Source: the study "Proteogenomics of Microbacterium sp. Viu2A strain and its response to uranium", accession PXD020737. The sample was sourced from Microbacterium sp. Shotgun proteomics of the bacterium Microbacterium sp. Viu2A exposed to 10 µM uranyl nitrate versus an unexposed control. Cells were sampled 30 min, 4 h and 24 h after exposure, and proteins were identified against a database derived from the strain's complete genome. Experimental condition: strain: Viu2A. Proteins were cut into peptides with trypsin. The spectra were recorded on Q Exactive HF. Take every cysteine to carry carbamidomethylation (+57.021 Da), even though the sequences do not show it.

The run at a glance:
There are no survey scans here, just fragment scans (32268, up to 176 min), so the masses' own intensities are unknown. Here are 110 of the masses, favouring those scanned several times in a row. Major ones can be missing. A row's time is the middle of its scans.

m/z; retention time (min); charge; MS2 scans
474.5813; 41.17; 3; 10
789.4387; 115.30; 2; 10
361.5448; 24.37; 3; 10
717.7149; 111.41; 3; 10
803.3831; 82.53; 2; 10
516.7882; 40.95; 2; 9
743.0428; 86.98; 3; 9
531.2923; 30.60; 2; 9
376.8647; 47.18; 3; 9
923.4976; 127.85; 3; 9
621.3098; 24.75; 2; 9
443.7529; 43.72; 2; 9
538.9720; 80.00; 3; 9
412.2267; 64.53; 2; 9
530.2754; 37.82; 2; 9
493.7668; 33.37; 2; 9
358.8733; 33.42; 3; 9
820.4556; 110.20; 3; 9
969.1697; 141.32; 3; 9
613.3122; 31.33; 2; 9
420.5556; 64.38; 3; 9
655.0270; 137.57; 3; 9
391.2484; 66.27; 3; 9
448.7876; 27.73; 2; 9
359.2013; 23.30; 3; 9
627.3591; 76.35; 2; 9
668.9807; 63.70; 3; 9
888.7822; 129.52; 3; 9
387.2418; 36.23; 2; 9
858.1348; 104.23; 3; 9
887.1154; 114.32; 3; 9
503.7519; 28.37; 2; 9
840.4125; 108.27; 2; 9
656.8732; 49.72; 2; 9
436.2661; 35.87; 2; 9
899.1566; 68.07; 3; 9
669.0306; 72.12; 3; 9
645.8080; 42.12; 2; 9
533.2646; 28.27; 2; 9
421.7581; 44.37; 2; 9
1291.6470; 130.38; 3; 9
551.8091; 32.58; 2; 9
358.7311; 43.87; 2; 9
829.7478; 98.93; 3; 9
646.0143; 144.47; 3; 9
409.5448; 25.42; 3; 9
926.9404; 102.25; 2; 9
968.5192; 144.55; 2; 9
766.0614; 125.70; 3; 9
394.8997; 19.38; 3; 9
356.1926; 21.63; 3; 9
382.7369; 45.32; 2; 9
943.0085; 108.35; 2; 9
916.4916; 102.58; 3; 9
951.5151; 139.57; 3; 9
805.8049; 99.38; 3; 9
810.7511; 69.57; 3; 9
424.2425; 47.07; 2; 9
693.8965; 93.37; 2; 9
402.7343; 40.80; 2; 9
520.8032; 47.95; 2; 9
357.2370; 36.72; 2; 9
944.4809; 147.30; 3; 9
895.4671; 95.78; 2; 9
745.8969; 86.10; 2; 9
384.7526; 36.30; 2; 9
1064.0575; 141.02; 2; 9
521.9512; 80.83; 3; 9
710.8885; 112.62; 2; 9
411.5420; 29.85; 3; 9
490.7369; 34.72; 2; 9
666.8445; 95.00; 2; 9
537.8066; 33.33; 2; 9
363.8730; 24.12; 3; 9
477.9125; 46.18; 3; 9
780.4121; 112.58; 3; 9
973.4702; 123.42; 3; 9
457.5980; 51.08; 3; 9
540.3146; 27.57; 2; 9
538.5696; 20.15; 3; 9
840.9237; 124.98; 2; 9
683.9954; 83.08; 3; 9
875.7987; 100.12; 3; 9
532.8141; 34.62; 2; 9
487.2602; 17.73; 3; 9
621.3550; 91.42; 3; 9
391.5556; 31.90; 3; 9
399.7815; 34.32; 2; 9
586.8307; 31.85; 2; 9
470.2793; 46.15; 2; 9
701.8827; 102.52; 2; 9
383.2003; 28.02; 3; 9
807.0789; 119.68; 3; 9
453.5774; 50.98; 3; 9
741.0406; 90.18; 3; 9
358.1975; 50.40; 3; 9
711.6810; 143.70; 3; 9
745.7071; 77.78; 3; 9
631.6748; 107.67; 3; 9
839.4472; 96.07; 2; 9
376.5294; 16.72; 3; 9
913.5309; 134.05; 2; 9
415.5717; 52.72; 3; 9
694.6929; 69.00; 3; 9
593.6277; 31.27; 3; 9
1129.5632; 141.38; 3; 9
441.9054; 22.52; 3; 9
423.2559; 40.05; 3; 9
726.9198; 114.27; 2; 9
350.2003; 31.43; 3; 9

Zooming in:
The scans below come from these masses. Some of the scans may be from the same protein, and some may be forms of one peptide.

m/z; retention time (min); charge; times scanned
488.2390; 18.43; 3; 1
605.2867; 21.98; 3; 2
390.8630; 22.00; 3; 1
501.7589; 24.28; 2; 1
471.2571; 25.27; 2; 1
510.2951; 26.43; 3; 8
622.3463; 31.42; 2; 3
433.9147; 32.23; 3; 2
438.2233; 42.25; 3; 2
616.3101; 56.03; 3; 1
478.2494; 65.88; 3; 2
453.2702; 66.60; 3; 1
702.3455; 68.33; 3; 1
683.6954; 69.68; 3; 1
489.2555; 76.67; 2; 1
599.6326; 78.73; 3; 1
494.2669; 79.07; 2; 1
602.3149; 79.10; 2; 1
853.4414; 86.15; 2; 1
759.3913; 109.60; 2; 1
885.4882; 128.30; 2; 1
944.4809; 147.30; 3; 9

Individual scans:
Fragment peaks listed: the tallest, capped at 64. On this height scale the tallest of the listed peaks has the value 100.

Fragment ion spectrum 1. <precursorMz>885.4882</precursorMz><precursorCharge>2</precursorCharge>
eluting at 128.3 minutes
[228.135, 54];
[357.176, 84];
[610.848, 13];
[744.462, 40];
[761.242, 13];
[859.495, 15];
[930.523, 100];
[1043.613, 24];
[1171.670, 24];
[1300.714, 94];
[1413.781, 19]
Ions assigned:
m/z 930.52: y8
m/z 1300.71: y11
m/z 357.18: b3
m/z 228.14: b2
m/z 744.46: y6
m/z 1171.67: y10
m/z 1043.61: y9
m/z 1413.78: y12
m/z 859.50: y7
Ranking:
* LNEIEQIADEITIIR (99%)
Source protein: Sugar ABC transporter ATP-binding protein (gguA, A0ACD4BAS7, Microbacterium maritypicum)

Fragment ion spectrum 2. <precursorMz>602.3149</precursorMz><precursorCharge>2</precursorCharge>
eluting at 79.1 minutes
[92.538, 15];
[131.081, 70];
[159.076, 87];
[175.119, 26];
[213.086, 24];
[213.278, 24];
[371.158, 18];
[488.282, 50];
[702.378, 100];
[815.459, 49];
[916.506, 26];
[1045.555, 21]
Ions assigned:
m/z 702.38: y6
m/z 159.08: b2
m/z 131.08: a2
m/z 488.28: y4
m/z 815.46: y7
m/z 175.12: y1
m/z 916.51: y8
m/z 1045.56: y9
m/z 371.16: b4-H2O
Ranking:
* SAETIVDALER (99%)
Source protein: Prolyl oligopeptidase family serine peptidase (NMQ05_06540, A0ACD4B934, Microbacterium maritypicum)

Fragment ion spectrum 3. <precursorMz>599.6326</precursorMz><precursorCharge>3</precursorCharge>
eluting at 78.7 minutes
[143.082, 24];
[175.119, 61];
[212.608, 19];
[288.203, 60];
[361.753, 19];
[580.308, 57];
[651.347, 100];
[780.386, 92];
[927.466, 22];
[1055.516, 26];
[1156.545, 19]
Ions assigned:
m/z 651.35: y5
m/z 780.39: y6
m/z 175.12: y1
m/z 288.20: y2
m/z 580.31: y4
m/z 1055.52: y9
m/z 143.08: b2
m/z 927.47: y7
Ranking:
* AAVPSGASTGAFEAYELR (99%)
Source protein: Phosphopyruvate hydratase (eno, A0ACD4B373, Microbacterium maritypicum)

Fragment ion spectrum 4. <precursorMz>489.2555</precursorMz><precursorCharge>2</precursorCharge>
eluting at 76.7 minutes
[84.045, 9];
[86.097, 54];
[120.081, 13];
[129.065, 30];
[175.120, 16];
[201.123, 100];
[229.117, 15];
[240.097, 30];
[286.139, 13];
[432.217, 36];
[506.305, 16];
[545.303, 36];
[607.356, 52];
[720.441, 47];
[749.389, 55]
Ions assigned:
m/z 201.12: a2
m/z 749.39: y7
m/z 86.10: immonium L/I
m/z 545.30: y5
m/z 432.22: y4
m/z 129.07: internal GA
m/z 175.12: y1
m/z 229.12: b2
m/z 120.08: immonium F
m/z 286.14: b3
m/z 84.05: immonium E-H2O
Ranking:
* DLGFLGAER (99%)
Source protein: Potassium-transporting ATPase subunit KdpC (kdpC, A0ACD4B757, Microbacterium maritypicum)

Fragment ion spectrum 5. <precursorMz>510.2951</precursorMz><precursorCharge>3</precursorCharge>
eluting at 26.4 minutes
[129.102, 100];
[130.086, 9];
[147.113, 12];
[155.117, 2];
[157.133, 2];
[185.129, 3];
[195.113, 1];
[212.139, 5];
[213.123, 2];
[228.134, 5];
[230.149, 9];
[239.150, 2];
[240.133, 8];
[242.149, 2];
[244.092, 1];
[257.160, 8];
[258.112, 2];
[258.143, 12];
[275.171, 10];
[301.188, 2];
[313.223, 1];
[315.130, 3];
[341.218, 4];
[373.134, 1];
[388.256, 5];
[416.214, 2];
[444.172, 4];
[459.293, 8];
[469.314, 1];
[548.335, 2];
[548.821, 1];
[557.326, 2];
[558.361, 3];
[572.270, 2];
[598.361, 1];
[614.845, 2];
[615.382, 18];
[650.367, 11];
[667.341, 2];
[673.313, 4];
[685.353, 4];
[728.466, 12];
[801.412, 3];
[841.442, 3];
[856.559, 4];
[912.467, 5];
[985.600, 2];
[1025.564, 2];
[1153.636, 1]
Ions assigned:
m/z 129.10: y1-H2O
m/z 615.38: y6
m/z 258.14: y2-NH3
m/z 147.11: y1
m/z 728.47: y7
m/z 650.37: y12++
m/z 275.17: y2
m/z 230.15: b2
m/z 130.09: y1-NH3
m/z 257.16: y2-H2O
m/z 459.29: y4
m/z 228.13: internal GVA
m/z 212.14: b2-H2O
m/z 388.26: y3
m/z 673.31: b6
m/z 856.56: y8
m/z 444.17: internal ADQE
m/z 341.22: internal LGVA
m/z 185.13: internal AI
m/z 801.41: b7
m/z 315.13: internal ADQ
m/z 558.36: y5
m/z 985.60: y9
m/z 416.21: b4
m/z 301.19: b3
m/z 213.12: b2-NH3
m/z 242.15: internal IQ
m/z 157.13: internal AI-CO
m/z 614.85: y11++
m/z 548.82: y10-NH3++
m/z 244.09: internal DQ
m/z 598.36: y6-NH3
m/z 373.13: internal DQE
Ranking:
* TKADQEKLGVAIQK (99%)
Source protein: Elongation factor G (fusA, A0A4Y4B0X9, Microbacterium maritypicum)

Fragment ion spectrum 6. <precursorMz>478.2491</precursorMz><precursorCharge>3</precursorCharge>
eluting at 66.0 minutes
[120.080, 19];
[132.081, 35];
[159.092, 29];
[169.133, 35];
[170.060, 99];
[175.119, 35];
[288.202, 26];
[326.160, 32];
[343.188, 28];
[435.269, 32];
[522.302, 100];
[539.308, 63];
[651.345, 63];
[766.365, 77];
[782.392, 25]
Ions assigned:
m/z 522.30: y4
m/z 766.37: y6
m/z 539.31: b4
m/z 651.35: y5
m/z 175.12: y1
m/z 435.27: y3
m/z 326.16: b2-NH3
m/z 159.09: immonium W
m/z 343.19: b2
m/z 288.20: y2
m/z 782.39: b6
m/z 120.08: immonium F
Ranking:
* WRPVQDESFLR (99%)
Source protein: D-inositol 3-phosphate glycosyltransferase (glgA, A0AAD3X532, Microbacterium maritypicum)

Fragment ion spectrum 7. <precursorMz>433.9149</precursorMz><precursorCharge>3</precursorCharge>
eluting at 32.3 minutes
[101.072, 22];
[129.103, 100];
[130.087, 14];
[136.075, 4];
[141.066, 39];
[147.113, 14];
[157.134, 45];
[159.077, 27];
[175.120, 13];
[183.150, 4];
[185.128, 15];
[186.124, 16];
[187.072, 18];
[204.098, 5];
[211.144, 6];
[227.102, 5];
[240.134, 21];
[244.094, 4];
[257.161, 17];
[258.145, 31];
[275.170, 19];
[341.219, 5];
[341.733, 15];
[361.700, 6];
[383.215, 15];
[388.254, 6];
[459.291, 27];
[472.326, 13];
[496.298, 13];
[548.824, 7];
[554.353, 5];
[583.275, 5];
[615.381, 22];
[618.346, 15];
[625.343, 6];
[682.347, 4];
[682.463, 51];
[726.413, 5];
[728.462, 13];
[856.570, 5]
Compared with scan 5, this peptide measures about 229.14 Da lighter. The peaks in common include that scan's y1, y2, y3, y4, y6, y7 and y8. Shifted by that mass: that scan's b4 to 187.07 (b2 here).
Ions assigned:
m/z 129.10: y1-H2O
m/z 258.15: y2-NH3
m/z 159.08: a2
m/z 459.29: y4
m/z 615.38: y6
m/z 101.07: immonium Q
m/z 275.17: y2
m/z 187.07: b2
m/z 257.16: y2-H2O
m/z 147.11: y1
m/z 130.09: y1-NH3
m/z 728.46: y7
m/z 548.82: y10-NH3++
m/z 388.25: y3
m/z 856.57: y8
m/z 341.22: internal LGVA
Ranking:
* ADQEKLGVAIQK (99%)
Source protein: Elongation factor G (fusA, A0A4Y4B0X9, Microbacterium maritypicum)

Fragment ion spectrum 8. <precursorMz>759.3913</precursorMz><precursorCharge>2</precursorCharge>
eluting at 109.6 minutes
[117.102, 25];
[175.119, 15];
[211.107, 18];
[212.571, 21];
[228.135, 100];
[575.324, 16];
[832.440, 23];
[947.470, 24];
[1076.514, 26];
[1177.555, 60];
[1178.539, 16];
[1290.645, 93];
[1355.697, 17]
Ions assigned:
m/z 228.14: b2
m/z 1290.65: y10
m/z 1177.56: y9
m/z 1076.51: y8
m/z 947.47: y7
m/z 832.44: y6
m/z 211.11: b2-NH3
m/z 575.32: y4
m/z 175.12: y1
Ranking:
* VQLTEDAWTWLR (99%)
Source protein: Uncharacterized protein (MLI01_23430, A0A4Y4B6Q4, Microbacterium maritypicum)

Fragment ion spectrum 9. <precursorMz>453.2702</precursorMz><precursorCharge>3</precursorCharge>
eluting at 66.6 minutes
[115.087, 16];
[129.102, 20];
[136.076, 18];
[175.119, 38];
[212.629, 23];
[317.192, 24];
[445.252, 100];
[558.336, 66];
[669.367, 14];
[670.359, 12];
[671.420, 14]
Ions assigned:
m/z 445.25: y4
m/z 558.34: y5
m/z 175.12: y1
m/z 317.19: y3
m/z 136.08: immonium Y
m/z 671.42: y6
m/z 669.37: b6-H2O
m/z 670.36: b6-NH3
Ranking:
* QKGLPYLLQAAR (90%)
Source protein: D-inositol 3-phosphate glycosyltransferase (glgA, A0AAD3X532, Microbacterium maritypicum)

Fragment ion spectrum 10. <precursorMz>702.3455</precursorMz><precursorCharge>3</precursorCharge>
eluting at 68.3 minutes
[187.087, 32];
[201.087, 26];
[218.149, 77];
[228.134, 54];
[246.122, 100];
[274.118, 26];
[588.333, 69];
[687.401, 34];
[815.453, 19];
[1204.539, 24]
Ions assigned:
m/z 218.15: y2
m/z 588.33: y6
m/z 228.13: b2
m/z 687.40: y7
m/z 201.09: internal AE
m/z 815.45: y8
Ranking:
* VQTDQMSAAETQQVGEALAK (90%)
Source protein: Protein-export membrane protein SecF (secF, A0AAD3ZZW4, Microbacterium maritypicum)

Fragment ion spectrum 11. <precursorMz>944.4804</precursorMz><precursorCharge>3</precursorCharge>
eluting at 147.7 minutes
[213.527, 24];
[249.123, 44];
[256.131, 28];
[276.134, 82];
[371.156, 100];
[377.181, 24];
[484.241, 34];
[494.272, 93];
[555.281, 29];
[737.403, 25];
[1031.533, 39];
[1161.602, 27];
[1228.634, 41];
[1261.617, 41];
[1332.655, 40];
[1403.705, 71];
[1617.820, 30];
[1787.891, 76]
Ions assigned:
m/z 371.16: internal PGTD
m/z 494.27: y4
m/z 276.13: b3
m/z 1787.89: y16
m/z 1403.71: y12
m/z 249.12: internal FT
m/z 1261.62: y10
m/z 1332.66: y11
m/z 1031.53: y8
m/z 484.24: internal PGTDI
m/z 1617.82: y14
m/z 555.28: internal PGTDIA
m/z 256.13: internal TPG
m/z 737.40: y6
m/z 377.18: b4
Ranking:
* AGFTPGTDIALGLDVAATEFFKDGVYR (90%)
Source protein: Phosphopyruvate hydratase (eno, A0ACD4B373, Microbacterium maritypicum)

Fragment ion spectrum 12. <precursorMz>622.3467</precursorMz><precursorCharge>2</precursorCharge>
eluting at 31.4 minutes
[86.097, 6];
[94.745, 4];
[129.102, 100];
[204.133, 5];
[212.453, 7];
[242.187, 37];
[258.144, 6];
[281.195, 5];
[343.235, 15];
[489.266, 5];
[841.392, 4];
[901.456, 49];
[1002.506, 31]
Ions assigned:
m/z 129.10: y1-H2O
m/z 901.46: y9
m/z 242.19: b2
m/z 1002.51: y10
m/z 343.24: b3
m/z 86.10: immonium L/I
m/z 489.27: y5
m/z 204.13: y2
Ranking:
* IKTPSVEEGVGK (90%)
Source protein: Sugar ABC transporter ATP-binding protein (gguA, A0ACD4BAS7, Microbacterium maritypicum)

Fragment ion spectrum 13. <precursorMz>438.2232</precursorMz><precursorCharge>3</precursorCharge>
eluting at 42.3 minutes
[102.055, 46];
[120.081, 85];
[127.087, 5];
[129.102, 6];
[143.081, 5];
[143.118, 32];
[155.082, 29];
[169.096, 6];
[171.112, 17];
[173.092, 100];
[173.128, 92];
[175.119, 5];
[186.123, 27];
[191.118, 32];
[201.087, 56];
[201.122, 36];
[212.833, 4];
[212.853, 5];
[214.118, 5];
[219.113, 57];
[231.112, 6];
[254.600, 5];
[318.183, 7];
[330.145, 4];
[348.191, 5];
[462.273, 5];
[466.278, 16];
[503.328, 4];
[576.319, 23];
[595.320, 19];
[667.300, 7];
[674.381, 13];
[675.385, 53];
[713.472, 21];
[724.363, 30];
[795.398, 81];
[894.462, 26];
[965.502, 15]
Ions assigned:
m/z 173.09: a2
m/z 120.08: immonium F
m/z 795.40: y6
m/z 219.11: internal FA
m/z 201.09: b2
m/z 102.06: immonium E
m/z 191.12: internal FA-CO
m/z 143.12: internal AV-CO
m/z 724.36: y5
m/z 894.46: y7
m/z 595.32: y4
m/z 171.11: internal AV
m/z 466.28: y3
m/z 965.50: y8
m/z 318.18: internal FAV
m/z 129.10: y1-H2O
m/z 330.15: b3-H2O
Ranking:
* AEFAVAEEYRK (99%)
Source protein: Sugar ABC transporter ATP-binding protein (gguA, A0ACD4BAS7, Microbacterium maritypicum)

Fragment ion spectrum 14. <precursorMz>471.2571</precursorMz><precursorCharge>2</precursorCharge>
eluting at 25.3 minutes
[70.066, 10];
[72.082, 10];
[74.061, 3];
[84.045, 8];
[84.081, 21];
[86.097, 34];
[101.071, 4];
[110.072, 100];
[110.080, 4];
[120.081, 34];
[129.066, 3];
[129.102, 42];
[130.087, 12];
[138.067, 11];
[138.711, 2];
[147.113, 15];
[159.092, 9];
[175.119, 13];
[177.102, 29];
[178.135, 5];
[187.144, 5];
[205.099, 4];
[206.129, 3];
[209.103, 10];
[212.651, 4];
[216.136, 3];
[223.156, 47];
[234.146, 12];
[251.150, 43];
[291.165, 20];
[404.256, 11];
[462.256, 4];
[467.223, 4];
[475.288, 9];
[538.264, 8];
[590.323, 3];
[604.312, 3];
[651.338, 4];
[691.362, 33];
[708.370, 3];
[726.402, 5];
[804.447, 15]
Ions assigned:
m/z 110.07: immonium H
m/z 223.16: a2
m/z 251.15: b2
m/z 129.10: y1-H2O
m/z 86.10: immonium L/I
m/z 691.36: y7
m/z 84.08: immonium K-NH3
m/z 291.17: y3
m/z 804.45: y8
m/z 147.11: y1
m/z 130.09: y1-NH3
m/z 234.15: y2
m/z 404.26: y4
m/z 475.29: y5
m/z 538.26: b5
m/z 462.26: precursor-H2O++
m/z 651.34: b6
m/z 467.22: b4
m/z 708.37: b7
m/z 74.06: immonium T
m/z 590.32: y6
m/z 216.14: y2-H2O
Ranking:
* HLTDALGSK (99%)
Source protein: Phosphopyruvate hydratase (eno, A0ACD4B373, Microbacterium maritypicum)

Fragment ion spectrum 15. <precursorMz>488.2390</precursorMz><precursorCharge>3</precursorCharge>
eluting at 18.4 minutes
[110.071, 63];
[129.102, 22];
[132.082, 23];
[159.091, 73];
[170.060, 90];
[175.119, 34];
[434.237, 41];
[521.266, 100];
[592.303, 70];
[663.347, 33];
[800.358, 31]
Ions assigned:
m/z 521.27: y5
m/z 159.09: immonium W
m/z 592.30: y6
m/z 434.24: y4
m/z 175.12: y1
m/z 663.35: y7
m/z 800.36: b6
Ranking:
* WARQEEAASSATR (90%)
Source protein: DUF1844 domain-containing protein (MLI01_11500, A0A4Y4B391, Microbacterium maritypicum)

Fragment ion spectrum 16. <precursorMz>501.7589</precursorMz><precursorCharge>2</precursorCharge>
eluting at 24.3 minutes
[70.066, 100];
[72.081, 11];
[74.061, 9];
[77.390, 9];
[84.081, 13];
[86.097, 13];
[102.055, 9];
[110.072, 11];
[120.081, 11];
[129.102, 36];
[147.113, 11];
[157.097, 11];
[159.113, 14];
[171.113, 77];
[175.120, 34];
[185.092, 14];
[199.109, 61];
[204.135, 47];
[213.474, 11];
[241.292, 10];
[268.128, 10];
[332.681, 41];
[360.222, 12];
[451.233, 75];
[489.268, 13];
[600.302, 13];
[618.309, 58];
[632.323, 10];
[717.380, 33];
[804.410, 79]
Ions assigned:
m/z 70.07: immonium P
m/z 804.41: y8
m/z 171.11: a2
m/z 451.23: y9++
m/z 199.11: b2
m/z 618.31: y6
m/z 204.14: y2
m/z 129.10: y1-H2O
m/z 717.38: y7
m/z 185.09: internal PS
m/z 84.08: immonium K-NH3
m/z 489.27: y5
m/z 600.30: y6-H2O
m/z 360.22: y4
m/z 72.08: immonium V
m/z 147.11: y1
m/z 157.10: internal GV
m/z 268.13: b3-H2O
m/z 102.06: immonium E
m/z 74.06: a1
Ranking:
* TPSVEEGVGK (99%)
Source protein: Sugar ABC transporter ATP-binding protein (gguA, A0ACD4BAS7, Microbacterium maritypicum)

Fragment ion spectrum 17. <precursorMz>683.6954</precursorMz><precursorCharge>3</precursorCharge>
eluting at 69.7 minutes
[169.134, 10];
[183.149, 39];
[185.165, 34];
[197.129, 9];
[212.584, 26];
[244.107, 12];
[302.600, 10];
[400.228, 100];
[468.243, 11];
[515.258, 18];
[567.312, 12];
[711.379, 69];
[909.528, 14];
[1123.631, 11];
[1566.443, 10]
Ions assigned:
m/z 400.23: y3
m/z 711.38: y6
m/z 185.17: a2
m/z 515.26: y4
m/z 567.31: internal PIEQV
m/z 468.24: internal PIEQ
m/z 169.13: internal VP-CO
m/z 197.13: internal VP
Ranking:
* LVPIEQVQDGTGTPVDPQR (60%)
Source protein: D-inositol 3-phosphate glycosyltransferase (glgA, A0AAD3X532, Microbacterium maritypicum), if the peptide is right

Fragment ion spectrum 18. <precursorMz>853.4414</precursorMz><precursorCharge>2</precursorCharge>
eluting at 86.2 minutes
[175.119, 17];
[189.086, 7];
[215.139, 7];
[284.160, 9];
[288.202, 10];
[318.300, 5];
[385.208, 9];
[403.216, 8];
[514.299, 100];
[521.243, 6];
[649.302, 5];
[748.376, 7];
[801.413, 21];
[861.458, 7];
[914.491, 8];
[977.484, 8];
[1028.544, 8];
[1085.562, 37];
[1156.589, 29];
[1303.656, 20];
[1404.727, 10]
Ions assigned:
m/z 514.30: y4
m/z 1085.56: y10
m/z 1156.59: y11
m/z 801.41: y7
m/z 1303.66: y12
m/z 175.12: y1
m/z 288.20: y2
m/z 1404.73: y13
m/z 284.16: b3-H2O
m/z 385.21: b4-H2O
m/z 403.22: b4
m/z 1028.54: y9
m/z 914.49: y8
m/z 215.14: internal TI
m/z 189.09: b2
Ranking:
* STITFAGNLTADPELR (99%)
Source protein: Single-stranded DNA-binding protein (ssb, A0A4Y4BB15, Microbacterium maritypicum)

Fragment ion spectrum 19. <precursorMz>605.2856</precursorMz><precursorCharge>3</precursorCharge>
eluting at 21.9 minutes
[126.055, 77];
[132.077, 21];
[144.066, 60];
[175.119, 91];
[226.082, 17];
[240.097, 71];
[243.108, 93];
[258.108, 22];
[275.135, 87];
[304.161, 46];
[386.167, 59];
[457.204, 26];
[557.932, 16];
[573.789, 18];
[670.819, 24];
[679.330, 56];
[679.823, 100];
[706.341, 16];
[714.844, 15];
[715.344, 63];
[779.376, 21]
Ions assigned:
m/z 243.11: internal NQ
m/z 175.12: y1
m/z 240.10: b2-H2O
m/z 144.07: b1
m/z 386.17: b3
m/z 679.33: y11++
m/z 304.16: y2
m/z 457.20: b4
m/z 258.11: b2
m/z 714.84: y12++
Ranking:
* [+42.0106]-TNQAPDEAAREREER (90%)
Source protein: DUF1844 domain-containing protein (MLI01_11500, A0A4Y4B391, Microbacterium maritypicum)

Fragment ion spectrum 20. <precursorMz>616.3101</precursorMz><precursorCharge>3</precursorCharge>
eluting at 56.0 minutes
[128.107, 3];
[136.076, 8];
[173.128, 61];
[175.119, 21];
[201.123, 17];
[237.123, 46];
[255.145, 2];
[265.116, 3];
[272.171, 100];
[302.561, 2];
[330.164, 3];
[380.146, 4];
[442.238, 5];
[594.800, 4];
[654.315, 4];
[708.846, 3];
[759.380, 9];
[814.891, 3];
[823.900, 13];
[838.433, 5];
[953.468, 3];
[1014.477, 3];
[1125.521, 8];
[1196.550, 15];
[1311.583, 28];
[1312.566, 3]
Ions assigned:
m/z 173.13: a2
m/z 175.12: y1
m/z 201.12: b2
m/z 823.90: y14++
m/z 759.38: y13++
m/z 594.80: y10++
m/z 814.89: y14-H2O++
m/z 330.16: b3
Ranking:
* TVETLDISRGEINEDR (90%)
Source protein: Sugar ABC transporter ATP-binding protein (gguA, A0ACD4BAS7, Microbacterium maritypicum)

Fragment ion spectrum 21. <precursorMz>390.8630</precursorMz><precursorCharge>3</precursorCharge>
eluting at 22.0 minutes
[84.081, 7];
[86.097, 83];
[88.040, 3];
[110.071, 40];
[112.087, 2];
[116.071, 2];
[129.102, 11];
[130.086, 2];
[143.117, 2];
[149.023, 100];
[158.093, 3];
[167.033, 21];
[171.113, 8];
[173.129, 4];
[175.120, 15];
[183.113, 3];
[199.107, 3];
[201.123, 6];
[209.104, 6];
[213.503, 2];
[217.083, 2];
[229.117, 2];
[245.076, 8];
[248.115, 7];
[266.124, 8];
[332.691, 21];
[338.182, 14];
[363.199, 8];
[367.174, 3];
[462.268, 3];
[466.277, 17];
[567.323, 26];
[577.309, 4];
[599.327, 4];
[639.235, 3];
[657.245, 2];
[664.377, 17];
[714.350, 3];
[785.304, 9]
Ions assigned:
m/z 86.10: immonium L/I
m/z 110.07: immonium H
m/z 175.12: y1
m/z 363.20: y3
m/z 201.12: a2
m/z 599.33: y5
m/z 462.27: y4
m/z 88.04: immonium D
m/z 714.35: y6
m/z 158.09: y1-NH3
m/z 112.09: immonium R-NH3
m/z 229.12: b2
Ranking:
* LDEVDHVSTR (99%)
Source protein: DivIVA domain-containing protein (PWF71_08850, A0AAJ5V8V8, Microbacterium maritypicum)

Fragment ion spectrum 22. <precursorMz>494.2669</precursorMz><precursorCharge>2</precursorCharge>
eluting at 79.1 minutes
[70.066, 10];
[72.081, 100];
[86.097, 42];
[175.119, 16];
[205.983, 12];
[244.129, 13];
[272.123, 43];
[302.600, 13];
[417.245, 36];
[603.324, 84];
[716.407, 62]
Ions assigned:
m/z 72.08: immonium V
m/z 603.32: y4
m/z 716.41: y5
m/z 272.12: b3
m/z 86.10: immonium L/I
m/z 417.25: y3
m/z 175.12: y1
m/z 244.13: a3
Ranking:
* DGVIWIER (99%)
Source protein: D-inositol 3-phosphate glycosyltransferase (glgA, A0AAD3X532, Microbacterium maritypicum)

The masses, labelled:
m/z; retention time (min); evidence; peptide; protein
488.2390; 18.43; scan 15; WARQEEAASSATR; DUF1844 domain-containing protein (A0A4Y4B391)
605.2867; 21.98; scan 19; [+42.0106]-TNQAPDEAAREREER; DUF1844 domain-containing protein (A0A4Y4B391)
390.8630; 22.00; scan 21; LDEVDHVSTR; DivIVA domain-containing protein (A0AAJ5V8V8)
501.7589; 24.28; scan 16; TPSVEEGVGK; gguA
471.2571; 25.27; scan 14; HLTDALGSK; eno
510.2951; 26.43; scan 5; TKADQEKLGVAIQK; fusA
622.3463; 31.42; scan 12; IKTPSVEEGVGK; gguA
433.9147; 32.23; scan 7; ADQEKLGVAIQK; fusA
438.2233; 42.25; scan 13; AEFAVAEEYRK; gguA
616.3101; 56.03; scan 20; TVETLDISRGEINEDR; gguA
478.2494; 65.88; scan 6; WRPVQDESFLR; glgA
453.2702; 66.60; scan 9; QKGLPYLLQAAR; glgA
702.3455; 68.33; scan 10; VQTDQMSAAETQQVGEALAK; secF
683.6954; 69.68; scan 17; LVPIEQVQDGTGTPVDPQR (uncertain); glgA, if the peptide is right
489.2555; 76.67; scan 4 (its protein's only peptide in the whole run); DLGFLGAER; kdpC (rests on one peptide)
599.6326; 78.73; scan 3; AAVPSGASTGAFEAYELR; eno
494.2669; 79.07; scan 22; DGVIWIER; glgA
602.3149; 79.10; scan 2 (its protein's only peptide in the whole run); SAETIVDALER; Prolyl oligopeptidase family serine peptidase (A0ACD4B934) (rests on one peptide)
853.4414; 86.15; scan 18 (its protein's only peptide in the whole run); STITFAGNLTADPELR; ssb (rests on one peptide)
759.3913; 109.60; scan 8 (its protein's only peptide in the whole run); VQLTEDAWTWLR; Uncharacterized protein (A0A4Y4B6Q4) (rests on one peptide)
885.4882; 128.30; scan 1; LNEIEQIADEITIIR; gguA
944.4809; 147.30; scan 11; AGFTPGTDIALGLDVAATEFFKDGVYR; eno

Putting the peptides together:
- Scans 1, 12, 13, 16 and 20: 5 peptides of Sugar ABC transporter ATP-binding protein (gguA, A0ACD4BAS7, Microbacterium maritypicum). These scans cover residues 203-217, 221-236, 383-393 and 397-408 of its 513 residues.
- Scans 3, 11 and 14: 3 peptides of Phosphopyruvate hydratase (eno, A0ACD4B373, Microbacterium maritypicum). These scans cover residues 35-52, 229-255 and 296-304 of its 426 residues.
- Scans 5 and 7: 2 peptides of Elongation factor G (fusA, A0A4Y4B0X9, Microbacterium maritypicum). These scans cover residues 424-437 of its 704 residues.
- Scans 6, 9 and 22: 3 peptides of D-inositol 3-phosphate glycosyltransferase (glgA, A0AAD3X532, Microbacterium maritypicum). These scans cover residues 180-190, 210-221 and 257-264 of its 394 residues. Scan 17 may belong here too.
- Scans 15 and 19: 2 peptides of DUF1844 domain-containing protein (MLI01_11500, A0A4Y4B391, Microbacterium maritypicum). These scans cover residues 183-210 of its 313 residues.